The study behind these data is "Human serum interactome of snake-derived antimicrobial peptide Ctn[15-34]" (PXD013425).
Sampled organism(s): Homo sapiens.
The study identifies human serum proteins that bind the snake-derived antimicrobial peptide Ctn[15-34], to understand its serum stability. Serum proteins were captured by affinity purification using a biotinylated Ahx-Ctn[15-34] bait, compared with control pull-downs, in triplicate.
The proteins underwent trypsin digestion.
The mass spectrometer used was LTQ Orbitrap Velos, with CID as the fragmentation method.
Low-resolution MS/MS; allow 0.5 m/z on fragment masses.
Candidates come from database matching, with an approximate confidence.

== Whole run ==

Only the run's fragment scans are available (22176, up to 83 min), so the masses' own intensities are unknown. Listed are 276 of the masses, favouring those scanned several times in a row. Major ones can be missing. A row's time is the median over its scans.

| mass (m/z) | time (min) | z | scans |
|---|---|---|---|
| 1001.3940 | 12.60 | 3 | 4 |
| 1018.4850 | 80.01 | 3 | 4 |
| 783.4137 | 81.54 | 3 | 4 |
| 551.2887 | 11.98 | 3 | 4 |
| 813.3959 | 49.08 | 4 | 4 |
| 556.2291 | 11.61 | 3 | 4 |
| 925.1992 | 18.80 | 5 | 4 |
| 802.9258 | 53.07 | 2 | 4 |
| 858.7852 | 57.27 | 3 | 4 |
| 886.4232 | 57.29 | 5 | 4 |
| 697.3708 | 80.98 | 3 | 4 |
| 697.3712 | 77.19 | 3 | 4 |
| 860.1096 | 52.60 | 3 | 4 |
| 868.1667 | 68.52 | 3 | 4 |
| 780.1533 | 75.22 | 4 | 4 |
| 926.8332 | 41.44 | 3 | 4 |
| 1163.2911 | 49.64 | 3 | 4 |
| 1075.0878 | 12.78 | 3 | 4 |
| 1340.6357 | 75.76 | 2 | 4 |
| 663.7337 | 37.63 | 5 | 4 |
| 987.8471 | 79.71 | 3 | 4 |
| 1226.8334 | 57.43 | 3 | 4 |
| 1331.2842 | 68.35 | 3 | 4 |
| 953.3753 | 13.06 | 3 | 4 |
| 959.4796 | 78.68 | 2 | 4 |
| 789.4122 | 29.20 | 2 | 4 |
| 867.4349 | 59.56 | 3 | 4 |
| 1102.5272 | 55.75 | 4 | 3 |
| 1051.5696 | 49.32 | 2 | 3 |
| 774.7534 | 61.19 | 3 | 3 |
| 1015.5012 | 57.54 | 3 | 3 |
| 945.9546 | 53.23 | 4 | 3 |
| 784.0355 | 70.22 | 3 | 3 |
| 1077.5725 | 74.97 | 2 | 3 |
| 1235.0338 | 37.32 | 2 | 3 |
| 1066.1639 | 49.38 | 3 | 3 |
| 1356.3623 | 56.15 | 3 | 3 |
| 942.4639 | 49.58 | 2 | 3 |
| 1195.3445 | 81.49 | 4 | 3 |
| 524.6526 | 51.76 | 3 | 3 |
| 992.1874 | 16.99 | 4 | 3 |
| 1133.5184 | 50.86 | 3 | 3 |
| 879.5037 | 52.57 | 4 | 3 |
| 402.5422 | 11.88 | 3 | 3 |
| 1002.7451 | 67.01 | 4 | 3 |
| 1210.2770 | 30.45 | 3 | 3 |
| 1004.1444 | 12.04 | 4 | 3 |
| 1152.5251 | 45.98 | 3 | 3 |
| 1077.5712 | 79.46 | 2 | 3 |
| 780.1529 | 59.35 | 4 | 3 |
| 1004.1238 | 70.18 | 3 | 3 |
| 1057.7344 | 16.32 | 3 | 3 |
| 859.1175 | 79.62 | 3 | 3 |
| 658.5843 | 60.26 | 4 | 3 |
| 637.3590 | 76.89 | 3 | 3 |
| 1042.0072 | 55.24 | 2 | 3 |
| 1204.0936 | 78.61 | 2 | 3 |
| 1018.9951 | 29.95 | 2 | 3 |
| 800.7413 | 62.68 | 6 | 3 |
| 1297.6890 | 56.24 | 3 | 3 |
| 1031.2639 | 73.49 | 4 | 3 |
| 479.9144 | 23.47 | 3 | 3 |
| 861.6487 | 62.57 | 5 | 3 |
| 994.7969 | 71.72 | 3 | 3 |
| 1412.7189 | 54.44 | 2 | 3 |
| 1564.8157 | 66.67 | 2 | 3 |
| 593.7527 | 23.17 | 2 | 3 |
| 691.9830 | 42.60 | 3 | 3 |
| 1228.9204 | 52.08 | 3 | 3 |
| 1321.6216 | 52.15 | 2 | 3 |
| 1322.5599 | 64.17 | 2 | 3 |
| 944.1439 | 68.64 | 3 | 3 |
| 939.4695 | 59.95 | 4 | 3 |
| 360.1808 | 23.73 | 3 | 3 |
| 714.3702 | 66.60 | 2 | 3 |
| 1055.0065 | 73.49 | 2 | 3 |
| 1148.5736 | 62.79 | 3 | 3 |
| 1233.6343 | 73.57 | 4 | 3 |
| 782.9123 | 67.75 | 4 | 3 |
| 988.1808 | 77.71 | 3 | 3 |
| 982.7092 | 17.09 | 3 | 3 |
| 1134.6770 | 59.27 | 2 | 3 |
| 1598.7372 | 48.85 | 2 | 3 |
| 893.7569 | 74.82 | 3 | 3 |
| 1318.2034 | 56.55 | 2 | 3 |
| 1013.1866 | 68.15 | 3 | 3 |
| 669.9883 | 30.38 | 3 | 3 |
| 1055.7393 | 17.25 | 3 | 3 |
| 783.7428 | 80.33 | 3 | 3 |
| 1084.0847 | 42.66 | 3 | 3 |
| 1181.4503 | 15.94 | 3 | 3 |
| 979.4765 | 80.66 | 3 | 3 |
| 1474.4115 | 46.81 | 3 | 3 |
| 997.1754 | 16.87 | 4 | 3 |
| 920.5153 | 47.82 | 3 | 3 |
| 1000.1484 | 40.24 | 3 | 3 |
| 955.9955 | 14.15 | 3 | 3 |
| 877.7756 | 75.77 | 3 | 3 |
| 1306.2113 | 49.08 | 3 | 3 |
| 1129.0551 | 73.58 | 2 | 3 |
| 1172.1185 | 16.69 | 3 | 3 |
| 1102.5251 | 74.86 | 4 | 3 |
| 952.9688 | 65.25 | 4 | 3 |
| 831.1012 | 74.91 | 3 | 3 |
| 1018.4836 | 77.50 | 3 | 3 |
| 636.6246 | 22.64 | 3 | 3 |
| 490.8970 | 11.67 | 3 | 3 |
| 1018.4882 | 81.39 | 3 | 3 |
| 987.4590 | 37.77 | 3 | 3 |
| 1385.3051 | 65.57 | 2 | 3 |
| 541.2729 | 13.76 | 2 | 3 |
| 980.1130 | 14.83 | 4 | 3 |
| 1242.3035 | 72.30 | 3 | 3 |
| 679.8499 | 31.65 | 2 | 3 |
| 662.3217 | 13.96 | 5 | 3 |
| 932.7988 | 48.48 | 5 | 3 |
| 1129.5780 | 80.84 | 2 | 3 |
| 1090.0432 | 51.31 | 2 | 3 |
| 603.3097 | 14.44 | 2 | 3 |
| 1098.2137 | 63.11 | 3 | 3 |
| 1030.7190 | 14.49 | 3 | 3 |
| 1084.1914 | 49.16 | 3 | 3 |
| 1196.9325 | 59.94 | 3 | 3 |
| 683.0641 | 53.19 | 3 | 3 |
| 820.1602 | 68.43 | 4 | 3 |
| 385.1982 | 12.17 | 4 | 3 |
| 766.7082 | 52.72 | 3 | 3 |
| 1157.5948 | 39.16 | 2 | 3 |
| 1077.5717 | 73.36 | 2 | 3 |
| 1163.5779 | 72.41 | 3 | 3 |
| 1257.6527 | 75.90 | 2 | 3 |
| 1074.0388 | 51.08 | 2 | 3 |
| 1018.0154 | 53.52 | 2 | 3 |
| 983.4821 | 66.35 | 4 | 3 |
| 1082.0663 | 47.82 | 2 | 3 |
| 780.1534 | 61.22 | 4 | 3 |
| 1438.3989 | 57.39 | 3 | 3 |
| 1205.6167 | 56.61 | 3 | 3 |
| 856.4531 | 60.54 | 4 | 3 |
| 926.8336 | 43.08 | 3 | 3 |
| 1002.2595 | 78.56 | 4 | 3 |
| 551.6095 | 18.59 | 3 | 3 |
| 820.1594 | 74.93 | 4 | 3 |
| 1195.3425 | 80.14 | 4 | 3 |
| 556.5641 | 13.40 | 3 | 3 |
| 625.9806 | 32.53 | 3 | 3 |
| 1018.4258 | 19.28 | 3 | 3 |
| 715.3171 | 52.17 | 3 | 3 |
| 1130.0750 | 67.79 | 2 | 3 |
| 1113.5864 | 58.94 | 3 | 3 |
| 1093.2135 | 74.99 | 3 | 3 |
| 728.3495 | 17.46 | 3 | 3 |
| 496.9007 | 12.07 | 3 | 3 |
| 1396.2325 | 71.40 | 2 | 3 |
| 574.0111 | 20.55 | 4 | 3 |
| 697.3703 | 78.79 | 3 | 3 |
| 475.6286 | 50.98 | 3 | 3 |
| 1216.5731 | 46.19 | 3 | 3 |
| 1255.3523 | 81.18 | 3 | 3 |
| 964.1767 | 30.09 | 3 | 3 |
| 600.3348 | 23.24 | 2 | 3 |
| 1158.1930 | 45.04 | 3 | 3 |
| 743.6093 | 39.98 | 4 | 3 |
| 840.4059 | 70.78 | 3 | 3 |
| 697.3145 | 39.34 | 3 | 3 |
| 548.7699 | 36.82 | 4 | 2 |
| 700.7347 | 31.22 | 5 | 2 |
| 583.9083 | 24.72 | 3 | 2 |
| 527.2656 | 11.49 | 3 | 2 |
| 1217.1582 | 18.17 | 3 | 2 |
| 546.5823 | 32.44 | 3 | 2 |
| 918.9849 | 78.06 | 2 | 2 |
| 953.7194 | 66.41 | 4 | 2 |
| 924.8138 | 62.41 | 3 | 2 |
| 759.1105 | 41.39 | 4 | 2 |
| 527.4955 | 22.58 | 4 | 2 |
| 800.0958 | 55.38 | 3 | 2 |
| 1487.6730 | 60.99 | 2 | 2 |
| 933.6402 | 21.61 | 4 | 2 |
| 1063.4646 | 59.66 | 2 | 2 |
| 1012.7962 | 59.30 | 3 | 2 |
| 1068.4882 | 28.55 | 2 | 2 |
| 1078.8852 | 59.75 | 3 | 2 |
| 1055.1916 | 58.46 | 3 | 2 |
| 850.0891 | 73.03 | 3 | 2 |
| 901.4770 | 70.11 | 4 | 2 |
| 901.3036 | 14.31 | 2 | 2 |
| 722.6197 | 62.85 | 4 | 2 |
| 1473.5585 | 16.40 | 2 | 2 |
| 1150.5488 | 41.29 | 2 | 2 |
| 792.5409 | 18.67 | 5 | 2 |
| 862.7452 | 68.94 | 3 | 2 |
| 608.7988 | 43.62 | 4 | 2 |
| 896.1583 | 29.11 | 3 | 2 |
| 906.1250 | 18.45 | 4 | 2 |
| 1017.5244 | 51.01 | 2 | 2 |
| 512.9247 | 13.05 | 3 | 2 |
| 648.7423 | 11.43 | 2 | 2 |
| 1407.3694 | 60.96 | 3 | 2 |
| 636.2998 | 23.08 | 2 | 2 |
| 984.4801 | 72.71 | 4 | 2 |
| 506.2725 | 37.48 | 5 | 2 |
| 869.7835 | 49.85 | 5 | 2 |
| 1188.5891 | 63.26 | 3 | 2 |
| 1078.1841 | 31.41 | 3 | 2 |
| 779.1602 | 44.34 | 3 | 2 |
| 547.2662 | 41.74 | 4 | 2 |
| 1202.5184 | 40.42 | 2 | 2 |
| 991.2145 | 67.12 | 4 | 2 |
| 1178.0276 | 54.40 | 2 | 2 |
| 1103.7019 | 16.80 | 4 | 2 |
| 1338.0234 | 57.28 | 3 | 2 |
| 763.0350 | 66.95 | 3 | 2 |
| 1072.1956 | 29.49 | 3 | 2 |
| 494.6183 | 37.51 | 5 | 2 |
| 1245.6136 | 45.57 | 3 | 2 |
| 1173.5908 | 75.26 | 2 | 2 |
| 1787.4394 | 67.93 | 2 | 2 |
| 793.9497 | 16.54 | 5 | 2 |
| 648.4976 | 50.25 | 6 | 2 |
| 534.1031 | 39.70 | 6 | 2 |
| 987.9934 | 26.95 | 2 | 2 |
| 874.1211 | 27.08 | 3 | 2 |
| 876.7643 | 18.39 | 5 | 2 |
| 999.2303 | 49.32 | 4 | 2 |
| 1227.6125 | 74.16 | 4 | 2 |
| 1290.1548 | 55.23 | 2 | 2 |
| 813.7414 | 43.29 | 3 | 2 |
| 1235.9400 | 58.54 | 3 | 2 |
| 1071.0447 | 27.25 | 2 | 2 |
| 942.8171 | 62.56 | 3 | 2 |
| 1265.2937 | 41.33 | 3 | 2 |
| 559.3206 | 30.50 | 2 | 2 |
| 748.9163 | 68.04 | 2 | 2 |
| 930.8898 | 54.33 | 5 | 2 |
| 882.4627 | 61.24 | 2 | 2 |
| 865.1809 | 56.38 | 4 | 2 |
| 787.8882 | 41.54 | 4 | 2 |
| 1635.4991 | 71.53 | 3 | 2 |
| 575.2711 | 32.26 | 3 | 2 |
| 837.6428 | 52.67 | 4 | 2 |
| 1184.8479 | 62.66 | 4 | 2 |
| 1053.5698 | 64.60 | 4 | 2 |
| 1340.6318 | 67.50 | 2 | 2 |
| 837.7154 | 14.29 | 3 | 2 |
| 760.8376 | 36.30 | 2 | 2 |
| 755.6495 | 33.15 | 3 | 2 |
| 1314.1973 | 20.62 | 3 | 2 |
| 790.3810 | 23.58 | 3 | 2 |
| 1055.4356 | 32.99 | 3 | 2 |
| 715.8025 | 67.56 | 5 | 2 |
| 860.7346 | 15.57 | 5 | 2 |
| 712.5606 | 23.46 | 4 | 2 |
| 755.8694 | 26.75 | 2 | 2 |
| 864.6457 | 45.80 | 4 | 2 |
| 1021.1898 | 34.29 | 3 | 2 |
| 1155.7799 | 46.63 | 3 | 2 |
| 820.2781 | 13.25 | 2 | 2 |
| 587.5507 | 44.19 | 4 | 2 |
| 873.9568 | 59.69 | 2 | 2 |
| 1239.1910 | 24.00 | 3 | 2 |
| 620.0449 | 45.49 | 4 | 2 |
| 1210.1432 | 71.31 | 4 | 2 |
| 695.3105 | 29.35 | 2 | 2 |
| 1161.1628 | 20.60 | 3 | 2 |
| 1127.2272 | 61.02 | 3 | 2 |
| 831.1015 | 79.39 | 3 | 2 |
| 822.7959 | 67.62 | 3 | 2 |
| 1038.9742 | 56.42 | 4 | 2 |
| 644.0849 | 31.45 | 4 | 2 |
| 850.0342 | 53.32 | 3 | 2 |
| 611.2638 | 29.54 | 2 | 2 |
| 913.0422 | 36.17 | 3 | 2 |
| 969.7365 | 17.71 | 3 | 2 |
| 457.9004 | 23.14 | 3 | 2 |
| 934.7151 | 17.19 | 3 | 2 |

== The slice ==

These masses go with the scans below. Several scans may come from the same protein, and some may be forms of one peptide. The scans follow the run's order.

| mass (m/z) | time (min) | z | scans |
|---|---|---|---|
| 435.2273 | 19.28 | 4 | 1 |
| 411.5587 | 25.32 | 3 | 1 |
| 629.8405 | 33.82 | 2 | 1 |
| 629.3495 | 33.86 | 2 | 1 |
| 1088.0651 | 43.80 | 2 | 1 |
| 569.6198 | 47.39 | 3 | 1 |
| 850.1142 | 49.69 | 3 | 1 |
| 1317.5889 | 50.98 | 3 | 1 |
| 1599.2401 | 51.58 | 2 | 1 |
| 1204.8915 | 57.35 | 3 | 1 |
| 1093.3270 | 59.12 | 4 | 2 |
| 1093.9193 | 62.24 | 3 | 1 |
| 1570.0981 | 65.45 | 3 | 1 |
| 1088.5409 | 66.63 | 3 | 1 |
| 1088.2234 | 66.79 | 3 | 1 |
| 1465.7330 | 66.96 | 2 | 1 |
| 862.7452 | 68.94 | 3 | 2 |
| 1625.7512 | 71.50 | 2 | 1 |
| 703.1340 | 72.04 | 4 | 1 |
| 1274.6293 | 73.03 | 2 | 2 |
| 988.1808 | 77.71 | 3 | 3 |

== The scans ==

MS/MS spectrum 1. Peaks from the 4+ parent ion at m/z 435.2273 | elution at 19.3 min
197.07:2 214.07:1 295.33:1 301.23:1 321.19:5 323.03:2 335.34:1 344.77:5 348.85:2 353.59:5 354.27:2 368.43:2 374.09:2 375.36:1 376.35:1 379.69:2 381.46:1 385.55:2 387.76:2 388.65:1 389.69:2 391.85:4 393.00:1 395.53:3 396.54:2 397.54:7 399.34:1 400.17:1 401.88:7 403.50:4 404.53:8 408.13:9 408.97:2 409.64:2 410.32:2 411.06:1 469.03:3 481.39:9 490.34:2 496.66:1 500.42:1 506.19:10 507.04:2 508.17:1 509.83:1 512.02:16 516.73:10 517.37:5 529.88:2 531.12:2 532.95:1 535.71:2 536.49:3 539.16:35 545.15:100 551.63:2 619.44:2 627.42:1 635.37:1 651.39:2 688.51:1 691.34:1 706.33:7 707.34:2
Peptide: GRPPKAGAEPASEREVS
Confidence in the match: very strong, 99%
Fragment assignments: 408.13 b_4 | 408.97 b_4 13C | 481.39 b_10²⁺ | 490.34 y_4 | 506.19 b_15-H2O³⁺ | 512.02 b_15³⁺ | 516.73 b_11²⁺ | 536.49 b_5 | 539.16 b_16-H2O³⁺ | 545.15 b_16³⁺ | 619.44 y_5 | 706.33 y_6 | 707.34 y_6 13C

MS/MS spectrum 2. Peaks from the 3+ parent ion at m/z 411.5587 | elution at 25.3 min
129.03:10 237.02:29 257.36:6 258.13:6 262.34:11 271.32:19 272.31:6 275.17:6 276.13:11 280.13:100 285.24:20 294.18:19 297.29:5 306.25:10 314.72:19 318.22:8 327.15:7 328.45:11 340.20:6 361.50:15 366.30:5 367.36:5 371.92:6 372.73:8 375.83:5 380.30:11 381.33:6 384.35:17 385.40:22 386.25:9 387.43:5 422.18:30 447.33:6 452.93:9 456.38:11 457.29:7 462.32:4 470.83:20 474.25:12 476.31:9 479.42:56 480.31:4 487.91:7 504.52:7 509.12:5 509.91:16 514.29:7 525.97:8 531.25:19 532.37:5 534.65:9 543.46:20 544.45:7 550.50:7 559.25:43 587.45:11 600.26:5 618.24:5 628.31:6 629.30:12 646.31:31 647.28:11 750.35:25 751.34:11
Peptide: FKPTLS(+27.99)QQQK
Confidence in the match: strong, 90%
Fragment assignments: 129.03 y_1-H2O | 275.17 y_2 | 276.13 b_2 | 285.24 b_5-H2O²⁺ | 294.18 b_5²⁺ | 380.30 y_6²⁺ | 474.25 b_4 | 479.42 y_8²⁺ | 514.29 y_4-NH3 | 531.25 y_4 | 532.37 y_4 13C | 543.46 y_9²⁺ | 587.45 b_5 | 646.31 y_5 | 647.28 y_5 13C

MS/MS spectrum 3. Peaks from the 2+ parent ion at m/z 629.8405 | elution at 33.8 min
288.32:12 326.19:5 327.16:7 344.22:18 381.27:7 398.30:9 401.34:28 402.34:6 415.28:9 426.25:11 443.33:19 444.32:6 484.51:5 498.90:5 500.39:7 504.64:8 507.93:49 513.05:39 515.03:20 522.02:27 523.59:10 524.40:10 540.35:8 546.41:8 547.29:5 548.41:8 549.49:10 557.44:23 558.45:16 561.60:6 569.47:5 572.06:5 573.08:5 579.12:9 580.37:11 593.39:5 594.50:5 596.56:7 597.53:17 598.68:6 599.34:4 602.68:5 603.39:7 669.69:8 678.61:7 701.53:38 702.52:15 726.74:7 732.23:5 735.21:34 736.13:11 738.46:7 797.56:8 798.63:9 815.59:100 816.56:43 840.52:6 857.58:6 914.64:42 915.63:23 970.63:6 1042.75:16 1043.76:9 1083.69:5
Peptide: TNQVN(+0.98)SGGVLLR
Confidence in the match: strong, 85%
Other possibilities: anything else (very weak, 15%)
Fragment assignments: 288.32 y_2 | 326.19 b_3-H2O | 327.16 b_3-NH3 | 344.22 b_3 | 401.34 y_3 | 402.34 y_3 13C | 415.28 a_4 | 426.25 b_4-NH3 | 443.33 b_4 | 444.32 b_4 13C | 500.39 y_4 | 540.35 b_5-H2O | 557.44 y_5 | 596.56 y_6-H2O | 701.53 y_7 | 702.52 y_7 13C | 816.56 y_8 | 840.52 b_9-H2O | 915.63 y_9

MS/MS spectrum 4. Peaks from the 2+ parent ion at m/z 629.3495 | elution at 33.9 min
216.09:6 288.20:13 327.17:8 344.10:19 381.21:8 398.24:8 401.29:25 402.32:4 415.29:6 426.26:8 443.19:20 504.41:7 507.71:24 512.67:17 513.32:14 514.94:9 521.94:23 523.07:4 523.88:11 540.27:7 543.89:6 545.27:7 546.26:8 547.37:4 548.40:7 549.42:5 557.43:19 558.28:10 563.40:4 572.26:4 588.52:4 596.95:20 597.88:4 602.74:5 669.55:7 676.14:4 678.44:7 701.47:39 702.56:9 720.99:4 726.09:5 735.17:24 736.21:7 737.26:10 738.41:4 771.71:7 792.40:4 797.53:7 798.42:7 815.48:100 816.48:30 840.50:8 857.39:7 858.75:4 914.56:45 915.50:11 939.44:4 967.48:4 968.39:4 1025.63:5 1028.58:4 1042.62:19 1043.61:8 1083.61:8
Relative to scan 3, this peptide measures about 0.98 Da lighter. Shared peaks include that scan's b_3, b_4, y_2, y_3, y_5 and y_7.
Peptide: TNQVNSGGVLLR
Confidence in the match: very strong, 99%
Fragment assignments: 216.09 b_2 | 288.20 y_2 | 327.17 b_3-NH3 | 344.10 b_3 | 401.29 y_3 | 402.32 y_3 13C | 415.29 a_4 | 426.26 b_4-NH3 | 443.19 b_4 | 521.94 y_10²⁺ | 540.27 b_5-NH3 | 557.43 y_5 | 701.47 y_7 | 702.56 y_7 13C | 797.53 y_8-H2O | 798.42 y_8-NH3 | 815.48 y_8 | 816.48 y_8 13C | 857.39 b_9 | 914.56 y_9 | 915.50 y_9 13C | 1025.63 y_10-NH3 | 1042.62 y_10 | 1043.61 y_10 13C | 1083.61 b_11

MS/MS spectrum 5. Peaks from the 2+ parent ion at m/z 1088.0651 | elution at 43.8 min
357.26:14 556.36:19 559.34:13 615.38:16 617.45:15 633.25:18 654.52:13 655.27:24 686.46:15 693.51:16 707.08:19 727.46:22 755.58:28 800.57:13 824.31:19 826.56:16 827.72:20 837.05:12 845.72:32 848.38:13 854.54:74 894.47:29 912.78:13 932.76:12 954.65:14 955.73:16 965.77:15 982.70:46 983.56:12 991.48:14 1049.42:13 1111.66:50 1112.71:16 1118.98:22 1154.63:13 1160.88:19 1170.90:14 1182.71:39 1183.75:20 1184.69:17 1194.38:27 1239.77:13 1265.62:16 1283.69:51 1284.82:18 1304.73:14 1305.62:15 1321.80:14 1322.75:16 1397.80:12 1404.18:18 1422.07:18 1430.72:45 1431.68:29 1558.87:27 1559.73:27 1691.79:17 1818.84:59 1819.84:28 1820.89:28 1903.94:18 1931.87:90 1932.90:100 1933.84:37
Peptide: VVNRANTVQEATFQMELPK
Confidence in the match: very strong, 99%
Fragment assignments: 357.26 y_3 | 556.36 b_10²⁺ | 617.45 y_5 | 654.52 b_6 | 727.46 a_7 or y_6-H2O | 755.58 b_7 | 826.56 a_8 | 845.72 b_15²⁺ | 854.54 b_8 | 954.65 a_9 | 982.70 b_9 | 983.56 b_9 13C | 1111.66 b_10 | 1112.71 b_10 13C | 1182.71 b_11 | 1183.75 b_11 13C | 1265.62 b_12-H2O | 1283.69 b_12 | 1284.82 b_12 13C | 1304.73 y_11-NH3 | 1321.80 y_11 | 1430.72 b_13 | 1431.68 b_13 13C | 1558.87 b_14 | 1559.73 b_14 13C | 1818.84 b_16 | 1819.84 b_16 13C | 1931.87 b_17 | 1932.90 b_17 13C

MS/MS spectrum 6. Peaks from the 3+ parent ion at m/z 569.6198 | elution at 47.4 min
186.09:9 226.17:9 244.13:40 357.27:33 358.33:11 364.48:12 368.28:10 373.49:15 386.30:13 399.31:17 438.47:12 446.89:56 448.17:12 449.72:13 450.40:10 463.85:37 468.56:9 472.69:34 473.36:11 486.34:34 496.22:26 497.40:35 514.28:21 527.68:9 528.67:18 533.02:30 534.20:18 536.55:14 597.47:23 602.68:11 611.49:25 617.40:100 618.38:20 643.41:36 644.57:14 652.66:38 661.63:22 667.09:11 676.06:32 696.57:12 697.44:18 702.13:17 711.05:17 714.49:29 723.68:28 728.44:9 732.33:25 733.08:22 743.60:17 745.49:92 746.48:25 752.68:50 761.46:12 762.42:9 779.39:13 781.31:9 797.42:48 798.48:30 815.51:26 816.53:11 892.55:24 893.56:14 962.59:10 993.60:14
Relative to scan 5, this peptide measures about 468.28 Da lighter. The peaks in common include that scan's y_3 and y_5. Shifted by that mass: that scan's b_6 to 186.09 (b_2 here), b_8 to 386.30 (b_4 here), b_9 to 514.28 (b_5 here), b_10 to 643.41 (b_6 here), b_11 to 714.49 (b_7 here).
Peptide: ANTVQEATFQMELPK
Confidence in the match: very strong, 99%
Fragment assignments: 186.09 b_2 | 244.13 y_2 | 357.27 y_3 | 358.33 y_3 13C | 368.28 b_4-H2O | 373.49 y_6²⁺ | 386.30 b_4 | 399.31 b_8-H2O²⁺ | 446.89 y_7²⁺ | 486.34 y_4 | 497.40 y_8²⁺ | 514.28 b_5 | 533.02 y_9²⁺ | 597.47 y_10²⁺ | 611.49 b_11²⁺ | 617.40 y_5 | 618.38 y_5 13C | 643.41 b_6 | 644.57 b_6 13C | 661.63 y_11²⁺ | 676.06 b_12²⁺ | 711.05 y_12²⁺ | 714.49 b_7 | 728.44 y_6-NH3 | 745.49 y_6 | 746.48 y_6 13C | 761.46 y_13²⁺ | 797.42 b_8-H2O | 798.48 b_8-H2O 13C | 815.51 b_8 | 816.53 b_8 13C | 892.55 y_7 | 893.56 y_7 13C | 962.59 b_9 | 993.60 y_8

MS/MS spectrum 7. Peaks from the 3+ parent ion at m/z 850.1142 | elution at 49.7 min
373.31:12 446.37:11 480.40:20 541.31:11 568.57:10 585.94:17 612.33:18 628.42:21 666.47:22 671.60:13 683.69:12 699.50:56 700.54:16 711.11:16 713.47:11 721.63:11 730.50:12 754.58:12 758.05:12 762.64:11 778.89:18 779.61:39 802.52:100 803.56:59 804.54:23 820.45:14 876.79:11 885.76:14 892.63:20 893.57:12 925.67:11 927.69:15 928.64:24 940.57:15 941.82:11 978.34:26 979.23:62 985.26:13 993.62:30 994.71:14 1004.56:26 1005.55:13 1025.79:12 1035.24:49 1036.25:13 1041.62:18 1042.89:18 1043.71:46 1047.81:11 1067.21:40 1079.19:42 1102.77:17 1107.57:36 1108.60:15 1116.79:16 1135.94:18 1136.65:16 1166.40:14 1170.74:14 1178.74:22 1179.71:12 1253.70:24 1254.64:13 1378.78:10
Peptide: IRGGMLAMPKDEAANTLIADYVAK
Confidence in the match: very strong, 99%
Fragment assignments: 480.40 y_4 | 585.94 b_11²⁺ | 628.42 b_6 | 666.47 y_6 | 699.50 b_7 | 700.54 b_7 13C | 721.63 b_14²⁺ | 779.61 y_7 | 802.52 a_8 or y_15-H2O²⁺ | 885.76 b_17²⁺ | 892.63 y_8 | 893.57 y_8 13C | 925.67 y_17²⁺ | 927.69 b_9 | 993.62 y_9 | 994.71 y_9 13C | 1035.24 b_20²⁺ | 1102.77 y_21-H2O²⁺ | 1107.57 y_10 | 1108.60 y_10 13C | 1116.79 b_21²⁺ | 1166.40 b_22²⁺ | 1170.74 b_11 | 1178.74 y_11 | 1179.71 y_11 13C | 1378.78 y_13

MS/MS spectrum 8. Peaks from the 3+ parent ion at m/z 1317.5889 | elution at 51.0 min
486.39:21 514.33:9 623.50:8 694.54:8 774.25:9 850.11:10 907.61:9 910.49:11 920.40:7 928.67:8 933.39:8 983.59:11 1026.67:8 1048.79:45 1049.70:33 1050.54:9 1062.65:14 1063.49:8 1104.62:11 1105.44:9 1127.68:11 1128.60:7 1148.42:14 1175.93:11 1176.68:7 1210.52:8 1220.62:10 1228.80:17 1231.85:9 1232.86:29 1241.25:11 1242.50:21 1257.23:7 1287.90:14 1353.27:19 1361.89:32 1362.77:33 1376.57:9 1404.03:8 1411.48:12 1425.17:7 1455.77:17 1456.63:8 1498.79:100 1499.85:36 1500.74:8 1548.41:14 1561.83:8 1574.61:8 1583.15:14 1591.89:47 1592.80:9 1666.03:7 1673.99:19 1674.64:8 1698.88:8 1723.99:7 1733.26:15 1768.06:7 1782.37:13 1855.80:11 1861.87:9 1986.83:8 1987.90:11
Peptide: DLC(+57.02)GC(+57.02)YSVSSVLPGC(+57.02)AQPWN(+0.98)HGETFTC(+57.02)TAAHPELK
Confidence in the match: weak, 45%
Other possibilities: DLC(+57.02)GC(+57.02)YSVSSVLPGC(+57.02)AQ(+0.98)PWNHGETFTC(+57.02)TAAHPELK (weak, 45%)
These differ only in where the modification sits.
Fragment assignments (first sequence): 486.39 y_4 | 623.50 y_5 | 694.54 y_6 | 850.11 y_15²⁺ | 907.61 y_16²⁺ | 1026.67 y_9 or y_28-H2O³⁺ | 1048.79 y_18²⁺ | 1127.68 y_10 | 1128.60 y_10 13C | 1148.42 y_20²⁺ | 1210.52 b_11-H2O | 1228.80 y_21²⁺ | 1257.23 y_22²⁺ | 1353.27 y_24-H2O²⁺ | 1361.89 y_24²⁺ | 1411.48 y_25²⁺ | 1498.79 y_27²⁺ | 1548.41 y_28²⁺ | 1561.83 y_14 | 1591.89 y_29²⁺ | 1698.88 y_15 | 1733.26 b_31²⁺ | 1861.87 y_33²⁺

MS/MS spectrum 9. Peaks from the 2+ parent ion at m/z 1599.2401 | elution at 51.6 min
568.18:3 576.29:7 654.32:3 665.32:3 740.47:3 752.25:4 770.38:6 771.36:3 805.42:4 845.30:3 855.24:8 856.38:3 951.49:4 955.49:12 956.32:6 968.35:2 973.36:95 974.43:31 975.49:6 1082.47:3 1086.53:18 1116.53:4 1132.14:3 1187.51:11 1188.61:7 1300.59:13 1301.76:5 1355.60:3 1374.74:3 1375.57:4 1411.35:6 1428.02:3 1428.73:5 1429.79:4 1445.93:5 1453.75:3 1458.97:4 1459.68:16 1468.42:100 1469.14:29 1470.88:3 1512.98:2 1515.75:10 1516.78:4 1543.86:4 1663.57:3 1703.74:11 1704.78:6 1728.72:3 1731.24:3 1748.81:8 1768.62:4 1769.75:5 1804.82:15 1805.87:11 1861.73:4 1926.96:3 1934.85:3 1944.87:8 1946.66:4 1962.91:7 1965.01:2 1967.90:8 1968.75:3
Peptide: NFPPSQDASGDLYTTSSQLTLPATQC(+57.02)PDGK selected as M+1
Confidence in the match: strong, 85%
Other possibilities: anything else (very weak, 15%)
Fragment assignments: 576.29 y_5 | 654.32 b_6-NH3 | 805.42 y_7 | 955.49 y_9-H2O | 973.36 y_9 | 974.43 y_9 13C | 1086.53 y_10 | 1116.53 b_11 | 1187.51 y_11 | 1188.61 y_11 13C | 1300.59 y_12 | 1301.76 y_12 13C | 1375.57 b_13-NH3 | 1428.73 y_13 | 1429.79 y_13 13C | 1459.68 y_28-H2O²⁺ or y_28-NH3²⁺ | 1468.42 y_28²⁺ | 1515.75 y_14 | 1516.78 y_14 13C | 1703.74 y_16 | 1704.78 y_16 13C | 1768.62 b_17 | 1769.75 b_17 13C | 1804.82 y_17 | 1805.87 y_17 13C | 1967.90 y_18 | 1968.75 y_18 13C

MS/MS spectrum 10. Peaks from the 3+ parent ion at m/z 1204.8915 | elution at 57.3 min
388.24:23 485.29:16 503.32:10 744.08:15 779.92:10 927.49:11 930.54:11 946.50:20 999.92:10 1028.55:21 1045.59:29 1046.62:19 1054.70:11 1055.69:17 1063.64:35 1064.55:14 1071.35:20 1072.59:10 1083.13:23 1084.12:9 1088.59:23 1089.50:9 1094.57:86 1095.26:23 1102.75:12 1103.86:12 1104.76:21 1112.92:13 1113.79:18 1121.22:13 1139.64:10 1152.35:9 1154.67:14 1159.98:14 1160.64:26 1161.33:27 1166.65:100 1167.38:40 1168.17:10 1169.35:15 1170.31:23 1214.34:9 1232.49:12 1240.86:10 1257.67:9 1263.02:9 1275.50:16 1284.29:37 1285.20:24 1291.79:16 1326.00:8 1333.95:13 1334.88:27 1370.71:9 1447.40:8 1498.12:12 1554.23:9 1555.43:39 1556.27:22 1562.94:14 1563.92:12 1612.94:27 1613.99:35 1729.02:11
Peptide: DTDRFSSHVGGTLGQFYQ(+0.98)EVLWGSPAASDDGRR
Confidence in the match: weak, 45%
Other possibilities: DTDRFSSHVGGTLGQFYQEVLWGSPAASDDGRR selected as M+1 (very weak, 25%); DTDRFSSHVGGTLGQ(+0.98)FYQEVLWGSPAASDDGRR (very weak, 15%); anything else (very weak, 15%)
Fragment assignments (first sequence): 388.24 y_3 | 485.29 y_4-H2O | 503.32 y_4 | 744.08 y_14²⁺ | 779.92 b_15²⁺ | 927.49 y_9-NH3 | 946.50 b_8 | 999.92 b_18²⁺ | 1045.59 b_9 | 1046.62 b_9 13C | 1063.64 b_19²⁺ | 1088.59 y_11 | 1089.50 y_11 13C | 1094.57 y_30³⁺ | 1102.75 b_10 | 1104.76 b_20-H2O²⁺ | 1113.79 b_20²⁺ | 1166.65 y_32³⁺ | 1170.31 b_21²⁺ | 1257.67 y_12-NH3 | 1263.02 b_22²⁺ | 1284.29 y_24²⁺ | 1291.79 b_23²⁺ | 1370.71 y_13-NH3 | 1498.12 b_28²⁺ | 1555.43 b_29²⁺

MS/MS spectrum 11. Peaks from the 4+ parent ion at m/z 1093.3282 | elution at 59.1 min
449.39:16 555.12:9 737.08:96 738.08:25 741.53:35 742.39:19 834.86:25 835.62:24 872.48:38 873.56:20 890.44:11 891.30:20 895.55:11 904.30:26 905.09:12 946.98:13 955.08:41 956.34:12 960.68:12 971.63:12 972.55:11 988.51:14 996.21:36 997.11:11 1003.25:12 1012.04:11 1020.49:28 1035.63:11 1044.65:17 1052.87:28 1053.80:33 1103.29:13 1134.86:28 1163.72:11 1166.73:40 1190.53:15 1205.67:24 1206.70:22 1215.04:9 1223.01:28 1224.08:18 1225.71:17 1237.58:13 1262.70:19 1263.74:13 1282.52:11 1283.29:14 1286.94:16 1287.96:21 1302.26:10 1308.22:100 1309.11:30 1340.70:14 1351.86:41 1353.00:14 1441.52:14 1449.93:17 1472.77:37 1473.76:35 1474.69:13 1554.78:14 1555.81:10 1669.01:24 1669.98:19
Peptide: VVLHPDFNIQNYN(+0.98)HDIALVQLQEPVPLGPHVMPVC(+57.02)LPR
Confidence in the match: weak, 40%
Other possibilities: VVLHPDFNIQN(+0.98)YNHDIALVQLQEPVPLGPHVMPVC(+57.02)LPR (very weak, 30%); VVLHPDFNIQ(+0.98)NYNHDIALVQLQEPVPLGPHVMPVC(+57.02)LPR (very weak, 5%); anything else (very weak, 25%)
These differ only in where the modification sits.
Fragment assignments (first sequence): 449.39 b_4 | 555.12 y_9²⁺ | 737.08 y_13²⁺ | 741.53 y_6 | 742.39 y_6 13C | 872.48 y_7 | 873.56 y_7 13C | 971.63 y_8 | 1035.63 b_9 | 1163.72 b_10 | 1166.73 b_20²⁺ | 1190.53 y_21²⁺ | 1205.67 y_10 | 1206.70 y_10 13C | 1225.71 y_22²⁺ | 1262.70 y_11 | 1263.74 y_11 13C | 1282.52 y_23²⁺ | 1308.22 y_34³⁺ | 1351.86 b_23²⁺ | 1449.93 b_25²⁺ | 1472.77 y_13 | 1473.76 y_13 13C | 1554.78 b_27²⁺ or y_14-NH3 | 1669.01 y_15 | 1669.98 y_15 13C

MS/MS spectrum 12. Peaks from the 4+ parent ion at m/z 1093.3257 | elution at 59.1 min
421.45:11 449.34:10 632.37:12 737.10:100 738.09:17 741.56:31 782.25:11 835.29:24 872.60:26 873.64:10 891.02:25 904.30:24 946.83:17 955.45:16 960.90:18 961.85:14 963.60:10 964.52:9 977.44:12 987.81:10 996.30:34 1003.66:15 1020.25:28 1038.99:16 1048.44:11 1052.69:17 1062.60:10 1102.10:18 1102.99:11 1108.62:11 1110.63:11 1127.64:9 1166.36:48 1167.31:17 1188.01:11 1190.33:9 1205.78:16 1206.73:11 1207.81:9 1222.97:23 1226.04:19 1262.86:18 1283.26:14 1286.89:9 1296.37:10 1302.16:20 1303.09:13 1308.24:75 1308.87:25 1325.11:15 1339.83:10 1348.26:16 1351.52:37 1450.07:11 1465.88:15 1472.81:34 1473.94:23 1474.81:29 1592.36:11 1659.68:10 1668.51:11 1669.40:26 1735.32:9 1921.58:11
Peptide: VVLHPDFNIQNYNHDIALVQLQEPVPLGPHVMPVC(+57.02)LPR selected as M+1
Confidence in the match: weak, 40%
Other possibilities: VVLHPDFNIQNYN(+0.98)HDIALVQLQEPVPLGPHVMPVC(+57.02)LPR (very weak, 15%); VVLHPDFNIQN(+0.98)YNHDIALVQLQEPVPLGPHVMPVC(+57.02)LPR (very weak, 10%); VVLHPDFN(+0.98)IQNYNHDIALVQLQEPVPLGPHVMPVC(+57.02)LPR (very weak, 10%); anything else (very weak, 25%)
Fragment assignments (first sequence): 421.45 a_4 | 449.34 b_4 | 737.10 y_13²⁺ | 741.56 y_6 | 835.29 y_15²⁺ | 872.60 y_7 | 873.64 y_7 13C | 904.30 b_15²⁺ | 960.90 b_16²⁺ or b_25-H2O³⁺ | 963.60 y_17²⁺ | 977.44 y_26³⁺ | 996.30 b_17²⁺ | 1020.25 y_18²⁺ | 1052.69 b_18²⁺ | 1102.10 b_19²⁺ | 1108.62 y_9 | 1166.36 b_20²⁺ | 1190.33 y_21²⁺ | 1205.78 y_10 | 1206.73 y_10 13C | 1222.97 b_21²⁺ | 1226.04 y_22²⁺ | 1262.86 y_11 | 1286.89 b_22²⁺ | 1339.83 y_24²⁺ | 1351.52 b_23²⁺ | 1472.81 y_13 | 1473.94 y_13 13C

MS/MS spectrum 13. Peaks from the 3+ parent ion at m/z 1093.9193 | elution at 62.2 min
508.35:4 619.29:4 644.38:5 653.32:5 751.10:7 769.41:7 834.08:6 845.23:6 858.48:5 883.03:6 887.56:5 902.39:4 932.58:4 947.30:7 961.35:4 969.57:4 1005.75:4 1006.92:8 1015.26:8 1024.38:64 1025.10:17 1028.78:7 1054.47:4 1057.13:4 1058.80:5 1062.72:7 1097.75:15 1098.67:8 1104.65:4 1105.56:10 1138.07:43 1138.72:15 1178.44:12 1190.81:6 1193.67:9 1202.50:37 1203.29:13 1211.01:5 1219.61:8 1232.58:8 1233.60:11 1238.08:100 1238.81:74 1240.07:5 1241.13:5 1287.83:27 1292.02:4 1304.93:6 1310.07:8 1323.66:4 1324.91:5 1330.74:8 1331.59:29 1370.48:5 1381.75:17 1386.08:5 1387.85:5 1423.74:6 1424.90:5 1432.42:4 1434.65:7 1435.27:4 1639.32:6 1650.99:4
Peptide: ETWTTSVAEVQPSVLQ(+0.98)VVNLPLVERPVC(+57.02)K
Confidence in the match: weak, 55%
Other possibilities: ETWTTSVAEVQPSVLQVVN(+0.98)LPLVERPVC(+57.02)K (very weak, 30%); ETWTTSVAEVQ(+0.98)PSVLQVVNLPLVERPVC(+57.02)K (very weak, 5%)
These differ only in where the modification sits.
Fragment assignments (first sequence): 619.29 b_5 | 858.48 b_8-H2O | 883.03 y_15²⁺ | 887.56 y_7 | 932.58 y_16²⁺ | 1024.38 y_18²⁺ | 1097.75 y_9 | 1098.67 y_9 13C | 1104.65 b_10 | 1138.07 y_20²⁺ | 1193.67 y_10-NH3 or y_21-H2O²⁺ | 1202.50 y_21²⁺ | 1232.58 b_11 | 1238.08 y_22²⁺ | 1287.83 y_23²⁺ | 1324.91 y_11 | 1331.59 y_24²⁺ | 1381.75 y_25²⁺ | 1432.42 y_26²⁺

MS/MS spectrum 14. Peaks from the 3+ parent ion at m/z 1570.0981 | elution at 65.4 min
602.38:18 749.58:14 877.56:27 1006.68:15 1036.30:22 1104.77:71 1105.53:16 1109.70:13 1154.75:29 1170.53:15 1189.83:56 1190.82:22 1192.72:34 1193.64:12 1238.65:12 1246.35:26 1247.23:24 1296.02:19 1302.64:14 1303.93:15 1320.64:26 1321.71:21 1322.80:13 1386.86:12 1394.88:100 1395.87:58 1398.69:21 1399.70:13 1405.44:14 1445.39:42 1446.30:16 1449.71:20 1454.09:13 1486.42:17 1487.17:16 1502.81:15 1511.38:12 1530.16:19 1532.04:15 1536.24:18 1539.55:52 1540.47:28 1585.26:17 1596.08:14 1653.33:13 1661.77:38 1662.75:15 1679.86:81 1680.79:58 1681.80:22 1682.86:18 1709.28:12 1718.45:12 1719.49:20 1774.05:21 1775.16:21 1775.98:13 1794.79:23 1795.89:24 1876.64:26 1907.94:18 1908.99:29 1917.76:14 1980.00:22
Peptide: no reliable match

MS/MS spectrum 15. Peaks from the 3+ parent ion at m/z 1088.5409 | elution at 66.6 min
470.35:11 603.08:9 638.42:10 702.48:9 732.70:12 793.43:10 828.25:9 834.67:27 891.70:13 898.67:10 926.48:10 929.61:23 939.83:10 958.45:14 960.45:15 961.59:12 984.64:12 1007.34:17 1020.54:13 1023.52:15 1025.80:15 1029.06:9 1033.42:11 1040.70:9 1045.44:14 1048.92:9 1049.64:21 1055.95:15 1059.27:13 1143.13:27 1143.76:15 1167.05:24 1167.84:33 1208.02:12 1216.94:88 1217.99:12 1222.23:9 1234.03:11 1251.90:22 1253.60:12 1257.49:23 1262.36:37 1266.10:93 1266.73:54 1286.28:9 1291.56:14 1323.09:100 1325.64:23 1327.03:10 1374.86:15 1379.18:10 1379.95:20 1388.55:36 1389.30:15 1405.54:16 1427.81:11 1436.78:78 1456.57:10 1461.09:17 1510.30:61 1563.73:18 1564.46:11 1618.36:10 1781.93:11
Peptide: DQFN(+0.98)LIVFSTEATQWRPSLVPASAENVNK selected as M+1
Confidence in the match: weak, 60%
Other possibilities: DQ(+0.98)FNLIVFSTEATQ(+0.98)WRPSLVPASAENVNK (very weak, 20%); anything else (very weak, 20%)
Fragment assignments (first sequence): 732.70 y_14-H2O²⁺ or b_6 | 834.67 y_15²⁺ | 891.70 b_15²⁺ | 898.67 y_16²⁺ | 929.61 y_9 | 958.45 y_26³⁺ | 984.64 y_18²⁺ | 1143.13 y_21²⁺ | 1167.84 b_20²⁺ | 1216.94 y_22²⁺ | 1251.90 b_22²⁺ | 1266.10 y_23²⁺ | 1286.28 b_23-H2O²⁺ | 1323.09 y_24²⁺ | 1325.64 y_13 | 1436.78 y_26²⁺ | 1510.30 y_27²⁺ | 1781.93 b_15

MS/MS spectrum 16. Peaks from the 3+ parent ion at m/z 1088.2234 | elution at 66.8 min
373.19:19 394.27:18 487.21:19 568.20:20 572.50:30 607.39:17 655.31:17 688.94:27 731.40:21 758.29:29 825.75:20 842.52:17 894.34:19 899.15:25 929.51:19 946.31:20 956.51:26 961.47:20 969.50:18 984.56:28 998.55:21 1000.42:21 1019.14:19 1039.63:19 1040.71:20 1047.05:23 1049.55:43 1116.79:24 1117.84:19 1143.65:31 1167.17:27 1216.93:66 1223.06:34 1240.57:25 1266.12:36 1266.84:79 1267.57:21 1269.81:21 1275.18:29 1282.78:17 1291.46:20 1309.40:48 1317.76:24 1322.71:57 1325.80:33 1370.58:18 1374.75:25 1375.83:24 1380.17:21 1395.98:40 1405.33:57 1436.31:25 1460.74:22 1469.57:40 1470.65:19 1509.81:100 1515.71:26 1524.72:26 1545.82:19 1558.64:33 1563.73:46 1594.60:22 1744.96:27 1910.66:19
Peptide: DQFNLIVFSTEATQWRPSLVPASAENVNK selected as M+1
Confidence in the match: moderate, 75%
Other possibilities: DQFNLIVFSTEATQ(+0.98)WRPSLVPASAENVNK (very weak, 15%); anything else (very weak, 10%)
Fragment assignments (first sequence): 373.19 b_3-H2O | 487.21 b_4-H2O | 731.40 b_6 | 929.51 y_9 | 984.56 y_18²⁺ | 1167.17 b_20²⁺ | 1216.93 y_22²⁺ | 1266.12 y_23²⁺ | 1322.71 y_24²⁺ | 1325.80 y_13 | 1436.31 y_26²⁺ | 1509.81 y_27²⁺ | 1558.64 b_28²⁺ | 1594.60 b_14

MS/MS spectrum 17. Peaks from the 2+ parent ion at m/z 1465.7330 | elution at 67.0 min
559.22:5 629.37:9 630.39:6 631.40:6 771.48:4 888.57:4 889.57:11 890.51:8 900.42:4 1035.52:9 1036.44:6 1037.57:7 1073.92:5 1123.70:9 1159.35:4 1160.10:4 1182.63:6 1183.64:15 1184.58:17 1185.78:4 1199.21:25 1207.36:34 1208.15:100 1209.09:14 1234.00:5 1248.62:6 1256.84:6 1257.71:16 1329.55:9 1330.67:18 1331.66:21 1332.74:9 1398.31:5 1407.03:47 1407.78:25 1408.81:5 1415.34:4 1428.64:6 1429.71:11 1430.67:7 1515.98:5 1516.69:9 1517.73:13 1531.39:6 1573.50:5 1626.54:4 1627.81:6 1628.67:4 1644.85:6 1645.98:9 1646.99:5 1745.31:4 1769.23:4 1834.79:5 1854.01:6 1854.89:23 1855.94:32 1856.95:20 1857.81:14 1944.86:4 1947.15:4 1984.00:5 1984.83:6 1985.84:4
Peptide: no confident match

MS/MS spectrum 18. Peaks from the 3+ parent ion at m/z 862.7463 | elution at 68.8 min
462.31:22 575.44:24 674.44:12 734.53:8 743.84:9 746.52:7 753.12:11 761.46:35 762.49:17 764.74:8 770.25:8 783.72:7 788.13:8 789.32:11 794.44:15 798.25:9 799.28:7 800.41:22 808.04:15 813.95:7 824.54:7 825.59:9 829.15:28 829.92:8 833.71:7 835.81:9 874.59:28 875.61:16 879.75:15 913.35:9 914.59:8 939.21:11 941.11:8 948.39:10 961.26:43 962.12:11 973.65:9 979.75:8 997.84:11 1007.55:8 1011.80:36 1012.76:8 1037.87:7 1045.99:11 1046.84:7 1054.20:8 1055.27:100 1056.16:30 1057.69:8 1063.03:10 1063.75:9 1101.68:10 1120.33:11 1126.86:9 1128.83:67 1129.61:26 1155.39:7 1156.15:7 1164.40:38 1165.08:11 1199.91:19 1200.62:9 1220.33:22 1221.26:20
Peptide: STAAM(+15.99)STYTGIFTDQVLSVLKGEE, carrying a sodium ion in place of a proton (+21.982 Da) at an undetermined site
Confidence in the match: strong, 90%
Fragment assignments: 462.31 y_4 | 575.44 y_5 | 674.44 y_6 | 734.53 b_14-H2O²⁺ | 761.46 y_7 | 762.49 y_7 13C | 800.41 y_14²⁺ | 829.15 y_15²⁺ | 874.59 y_8 | 875.61 y_8 13C | 879.75 y_16²⁺ | 961.26 y_17²⁺ | 973.65 y_9 | 1011.80 y_18²⁺ | 1054.20 b_20-H2O²⁺ | 1055.27 y_19²⁺ | 1063.03 b_20²⁺ | 1101.68 y_10 | 1128.83 y_20²⁺ | 1164.40 y_21²⁺ | 1199.91 y_22²⁺ | 1220.33 b_23²⁺

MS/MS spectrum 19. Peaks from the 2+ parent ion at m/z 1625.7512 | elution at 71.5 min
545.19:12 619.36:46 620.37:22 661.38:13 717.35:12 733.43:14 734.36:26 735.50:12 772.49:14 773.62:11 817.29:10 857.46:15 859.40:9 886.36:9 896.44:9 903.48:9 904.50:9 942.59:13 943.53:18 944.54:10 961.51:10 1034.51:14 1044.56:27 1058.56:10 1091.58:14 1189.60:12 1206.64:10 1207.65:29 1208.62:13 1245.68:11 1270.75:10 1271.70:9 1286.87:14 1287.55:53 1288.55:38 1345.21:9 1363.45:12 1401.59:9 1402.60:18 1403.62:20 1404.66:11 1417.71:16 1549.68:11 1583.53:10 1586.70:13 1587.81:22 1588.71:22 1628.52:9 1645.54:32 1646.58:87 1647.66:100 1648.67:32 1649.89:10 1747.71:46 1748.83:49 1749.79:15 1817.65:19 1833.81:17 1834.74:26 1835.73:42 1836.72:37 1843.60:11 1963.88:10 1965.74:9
Peptide: TAGYGINILGMDPLSTPFDNEFYN(+0.98)GLC(+57.02)NR
Confidence in the match: moderate, 80%
Other possibilities: TAGYGINILGMDPLSTPFDNEFYNGLC(+57.02)N(+0.98)R (very weak, 5%); anything else (very weak, 15%)
These differ only in where the modification sits.
Fragment assignments (first sequence): 545.19 b_6-H2O or y_4-NH3 | 619.36 y_5 | 620.37 y_5 13C | 717.35 y_6-NH3 | 734.36 y_6 | 735.50 y_6 13C | 772.49 b_8-H2O | 903.48 b_9 | 942.59 b_10-H2O | 943.53 b_10-NH3 | 944.54 b_10-NH3 13C | 1044.56 y_8 | 1091.58 b_11 | 1189.60 b_12-NH3 | 1206.64 b_12 | 1287.55 y_10 | 1288.55 y_10 13C | 1402.60 y_11 | 1403.62 y_11 13C | 1549.68 y_12 | 1587.81 b_16-NH3 | 1588.71 b_16-NH3 13C | 1646.58 y_13 | 1647.66 y_13 13C | 1747.71 y_14 | 1748.83 y_14 13C | 1834.74 y_15 | 1963.88 b_19

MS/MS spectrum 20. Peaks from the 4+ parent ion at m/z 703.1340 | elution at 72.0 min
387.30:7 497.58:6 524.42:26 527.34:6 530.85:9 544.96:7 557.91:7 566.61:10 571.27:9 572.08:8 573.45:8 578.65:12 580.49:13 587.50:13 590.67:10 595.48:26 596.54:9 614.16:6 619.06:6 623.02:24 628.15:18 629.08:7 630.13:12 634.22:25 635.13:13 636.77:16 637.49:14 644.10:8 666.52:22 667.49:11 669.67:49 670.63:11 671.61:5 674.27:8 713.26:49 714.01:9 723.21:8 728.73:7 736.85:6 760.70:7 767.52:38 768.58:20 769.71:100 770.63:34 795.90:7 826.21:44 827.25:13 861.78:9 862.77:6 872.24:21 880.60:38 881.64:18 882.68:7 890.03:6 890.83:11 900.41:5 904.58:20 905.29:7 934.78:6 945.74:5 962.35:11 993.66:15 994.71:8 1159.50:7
Peptide: VPNDKWFGSGALLSASWILTAAHVLR
Confidence in the match: very strong, 99%
Fragment assignments: 387.30 y_3 | 524.42 y_4 | 580.49 b_11²⁺ | 590.67 y_10²⁺ | 595.48 y_5 | 596.54 y_5 13C | 623.02 y_18³⁺ | 634.22 y_11²⁺ | 666.52 y_6 | 667.49 y_6 13C | 669.67 y_12²⁺ | 713.26 y_13²⁺ | 736.85 b_14²⁺ | 767.52 y_7 | 768.58 y_7 13C | 769.71 y_14²⁺ | 826.21 y_15²⁺ | 861.78 y_16²⁺ | 880.60 y_8 | 881.64 y_8 13C | 890.03 y_17²⁺ | 962.35 y_19²⁺ | 993.66 y_9 | 994.71 y_9 13C | 1159.50 b_11

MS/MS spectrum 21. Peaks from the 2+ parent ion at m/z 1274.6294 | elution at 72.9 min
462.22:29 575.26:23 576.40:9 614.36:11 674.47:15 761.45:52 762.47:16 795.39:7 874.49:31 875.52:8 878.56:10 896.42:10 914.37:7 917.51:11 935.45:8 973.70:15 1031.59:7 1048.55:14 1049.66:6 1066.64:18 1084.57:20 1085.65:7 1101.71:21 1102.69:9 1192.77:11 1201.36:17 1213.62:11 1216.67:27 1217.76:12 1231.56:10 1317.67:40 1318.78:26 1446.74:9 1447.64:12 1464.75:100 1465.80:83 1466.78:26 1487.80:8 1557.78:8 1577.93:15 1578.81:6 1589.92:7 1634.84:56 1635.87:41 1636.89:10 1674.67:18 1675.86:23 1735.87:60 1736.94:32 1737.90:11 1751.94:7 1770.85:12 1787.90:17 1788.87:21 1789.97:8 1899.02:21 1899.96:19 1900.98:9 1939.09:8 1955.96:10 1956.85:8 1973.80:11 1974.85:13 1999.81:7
Relative to scan 18, the neutral mass is about 37.97 Da lighter. Shared peaks include that scan's y_5, y_6, y_7, y_8, y_9 and y_10.
Peptide: STAAMSTYTGIFTDQVLSVLKGEE
Confidence in the match: very strong, 99%
Fragment assignments: 462.22 b_5 or y_4 | 575.26 y_5 | 576.40 y_5 13C | 674.47 y_6 | 761.45 y_7 | 762.47 y_7 13C | 795.39 b_8-H2O | 874.49 y_8 | 875.52 y_8 13C | 896.42 b_9-H2O | 914.37 b_9 | 973.70 y_9 | 1066.64 b_11-H2O | 1084.57 b_11 or y_10-NH3 | 1101.71 y_10 | 1102.69 y_10 13C | 1213.62 b_12-H2O | 1216.67 y_11 | 1217.76 y_11 13C | 1231.56 b_12 | 1317.67 y_12 | 1318.78 y_12 13C | 1446.74 y_13-H2O | 1447.64 b_14 | 1464.75 y_13 | 1465.80 y_13 13C | 1557.78 b_15-H2O | 1577.93 y_14 | 1578.81 y_14 13C | 1634.84 y_15 | 1635.87 y_15 13C | 1674.67 b_16 | 1675.86 b_16 13C | 1735.87 y_16 | 1736.94 y_16 13C | 1770.85 b_17-NH3 | 1787.90 b_17 | 1788.87 b_17 13C | 1899.02 y_17 | 1899.96 y_17 13C | 1955.96 b_19-H2O | 1956.85 b_19-H2O 13C

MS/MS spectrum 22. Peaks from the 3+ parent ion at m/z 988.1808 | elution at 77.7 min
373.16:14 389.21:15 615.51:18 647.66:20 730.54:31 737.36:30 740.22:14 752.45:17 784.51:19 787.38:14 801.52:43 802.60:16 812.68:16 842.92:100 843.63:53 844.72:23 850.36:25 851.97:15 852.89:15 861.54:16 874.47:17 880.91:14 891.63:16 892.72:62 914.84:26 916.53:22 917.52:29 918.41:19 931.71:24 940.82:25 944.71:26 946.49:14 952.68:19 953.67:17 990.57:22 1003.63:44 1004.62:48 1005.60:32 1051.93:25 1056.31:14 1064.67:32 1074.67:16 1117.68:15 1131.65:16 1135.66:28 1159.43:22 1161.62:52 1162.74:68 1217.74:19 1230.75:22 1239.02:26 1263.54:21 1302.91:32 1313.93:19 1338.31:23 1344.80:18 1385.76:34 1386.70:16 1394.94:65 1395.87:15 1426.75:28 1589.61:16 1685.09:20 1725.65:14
Peptide: LWAYLTIQ(+0.98)QLLEQTVSASDADQQALR
Confidence in the match: weak, 40%
Other possibilities: LWAYLTIQQLLEQ(+0.98)TVSASDADQQALR (very weak, 25%); LWAYLTIQQ(+0.98)LLEQTVSASDADQQALR (very weak, 10%); anything else (very weak, 25%)
These differ only in where the modification sits.
Fragment assignments (first sequence): 615.51 y_5 | 730.54 y_6 | 784.51 y_7-NH3 | 801.52 y_7 | 802.60 y_7 13C | 842.92 b_14-H2O²⁺ | 851.97 b_14²⁺ | 861.54 b_7 | 892.72 b_15-H2O²⁺ | 916.53 y_8 | 990.57 b_8 | 1003.63 y_9 | 1051.93 y_19²⁺ | 1074.67 y_10 | 1161.62 y_11 | 1239.02 b_22²⁺ | 1302.91 b_23²⁺ | 1338.31 b_24²⁺ | 1344.80 b_11 | 1385.76 b_25-H2O²⁺ | 1394.94 b_25²⁺ | 1685.09 b_14-H2O

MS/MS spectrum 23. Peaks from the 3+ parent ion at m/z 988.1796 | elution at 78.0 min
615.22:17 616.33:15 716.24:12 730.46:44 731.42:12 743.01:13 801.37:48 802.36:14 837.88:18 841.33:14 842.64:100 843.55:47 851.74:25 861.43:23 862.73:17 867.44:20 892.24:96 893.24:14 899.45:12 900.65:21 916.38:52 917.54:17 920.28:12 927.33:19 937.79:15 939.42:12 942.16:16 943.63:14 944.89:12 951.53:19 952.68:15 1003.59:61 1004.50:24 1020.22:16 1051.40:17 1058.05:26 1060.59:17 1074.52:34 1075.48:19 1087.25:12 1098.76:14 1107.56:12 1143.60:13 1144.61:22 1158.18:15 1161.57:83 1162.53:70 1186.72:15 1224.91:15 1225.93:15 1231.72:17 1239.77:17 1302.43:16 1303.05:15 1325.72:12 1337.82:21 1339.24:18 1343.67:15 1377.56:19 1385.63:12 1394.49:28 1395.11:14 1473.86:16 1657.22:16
Peptide: LWAYLTIQQLLEQTVSASDADQQALR selected as M+1
Confidence in the match: weak, 50%
Other possibilities: LWAYLTIQ(+0.98)QLLEQTVSASDADQQALR (very weak, 15%); LWAYLTIQQ(+0.98)LLEQTVSASDADQQALR (very weak, 15%); LWAYLTIQQLLEQ(+0.98)TVSASDADQQALR (very weak, 5%); anything else (very weak, 15%)
Fragment assignments (first sequence): 615.22 y_5 | 730.46 y_6 | 731.42 y_6 13C | 801.37 y_7 | 802.36 y_7 13C | 842.64 b_14-H2O²⁺ | 851.74 b_14²⁺ | 861.43 b_7 | 892.24 b_15-H2O²⁺ | 899.45 y_8-NH3 | 916.38 y_8 | 917.54 y_8 13C | 944.89 b_16²⁺ | 1003.59 y_9 | 1004.50 y_9 13C | 1051.40 y_19²⁺ | 1074.52 y_10 | 1075.48 y_10 13C | 1107.56 y_20²⁺ or b_20-H2O²⁺ | 1143.60 y_11-H2O | 1144.61 y_11-NH3 | 1158.18 y_21²⁺ | 1161.57 y_11 | 1162.53 y_11 13C | 1302.43 b_23²⁺ | 1325.72 b_11-H2O | 1337.82 b_24²⁺ | 1343.67 b_11 or y_13-H2O | 1394.49 b_25²⁺

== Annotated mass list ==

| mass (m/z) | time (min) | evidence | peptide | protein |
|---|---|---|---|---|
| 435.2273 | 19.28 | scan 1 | GRPPKAGAEPASEREVS | KNG1 (or a close relative) |
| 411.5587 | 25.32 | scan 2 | FKPTLS(+27.99)QQQK | ITIH4 |
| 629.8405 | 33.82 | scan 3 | TNQVN(+0.98)SGGVLLR | C1QC |
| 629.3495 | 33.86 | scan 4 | TNQVNSGGVLLR | C1QC |
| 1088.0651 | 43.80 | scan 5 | VVNRANTVQEATFQMELPK | ITIH4 |
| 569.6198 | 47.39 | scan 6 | ANTVQEATFQMELPK | ITIH4 |
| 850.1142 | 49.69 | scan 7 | IRGGMLAMPKDEAANTLIADYVAK | COLEC10 |
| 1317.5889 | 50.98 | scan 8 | DLC(+57.02)GC(+57.02)YSVSSVLPGC(+57.02)AQPWN(+0.98)HGETFTC(+57.02)TAAHPELK (site uncertain) | Immunoglobulin alpha-2 heavy chain (P0DOX2) (or a close relative) |
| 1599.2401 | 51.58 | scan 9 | NFPPSQDASGDLYTTSSQLTLPATQC(+57.02)PDGK selected as M+1 | Immunoglobulin alpha-2 heavy chain (P0DOX2) (or a close relative) |
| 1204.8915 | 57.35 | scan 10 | DTDRFSSHVGGTLGQFYQ(+0.98)EVLWGSPAASDDGRR (only a guess) | ITIH4, if the peptide is right |
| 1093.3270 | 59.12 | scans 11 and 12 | VVLHPDFNIQNYNHDIALVQLQEPVPLGPHVMPVC(+57.02)LPR selected as M+1 (only a guess) | MASP1, if the peptide is right |
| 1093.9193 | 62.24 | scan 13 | ETWTTSVAEVQPSVLQ(+0.98)VVNLPLVERPVC(+57.02)K (site uncertain) | F2 of Bos taurus, a contaminant |
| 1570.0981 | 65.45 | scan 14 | unknown | - |
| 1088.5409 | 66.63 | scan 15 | DQFN(+0.98)LIVFSTEATQWRPSLVPASAENVNK selected as M+1 (uncertain) | ITIH4, if the peptide is right |
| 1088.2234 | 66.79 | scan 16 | DQFNLIVFSTEATQWRPSLVPASAENVNK selected as M+1 (modification uncertain) | ITIH4 |
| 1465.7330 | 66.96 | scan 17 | unknown | - |
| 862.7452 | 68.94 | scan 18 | STAAM(+15.99)STYTGIFTDQVLSVLKGEE, carrying a sodium ion in place of a proton (+21.982 Da) at an undetermined site | APOC2 |
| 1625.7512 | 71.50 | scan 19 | TAGYGINILGMDPLSTPFDNEFYN(+0.98)GLC(+57.02)NR (site uncertain) | C9 |
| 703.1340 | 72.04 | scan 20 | VPNDKWFGSGALLSASWILTAAHVLR | MASP1 |
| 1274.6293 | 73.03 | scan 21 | STAAMSTYTGIFTDQVLSVLKGEE | APOC2 |
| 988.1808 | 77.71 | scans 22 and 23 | LWAYLTIQQLLEQTVSASDADQQALR selected as M+1 (modification uncertain) | ITIH4 |

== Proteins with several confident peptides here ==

- Scans 2, 5, 6, 16 and 23: 5 peptides of Inter-alpha-trypsin inhibitor heavy chain H4 (ITIH4, Q14624). These scans cover residues 57-75, 215-224, 308-336 and 547-572 of its 930 residues. Scans 10, 15 and 22 may belong here too.
- Scans 8 and 9: 2 peptides of Immunoglobulin alpha-2 heavy chain (P0DOX2). These scans cover residues 167-196 and 280-314 of its 455 residues. Each could also come from a close relative.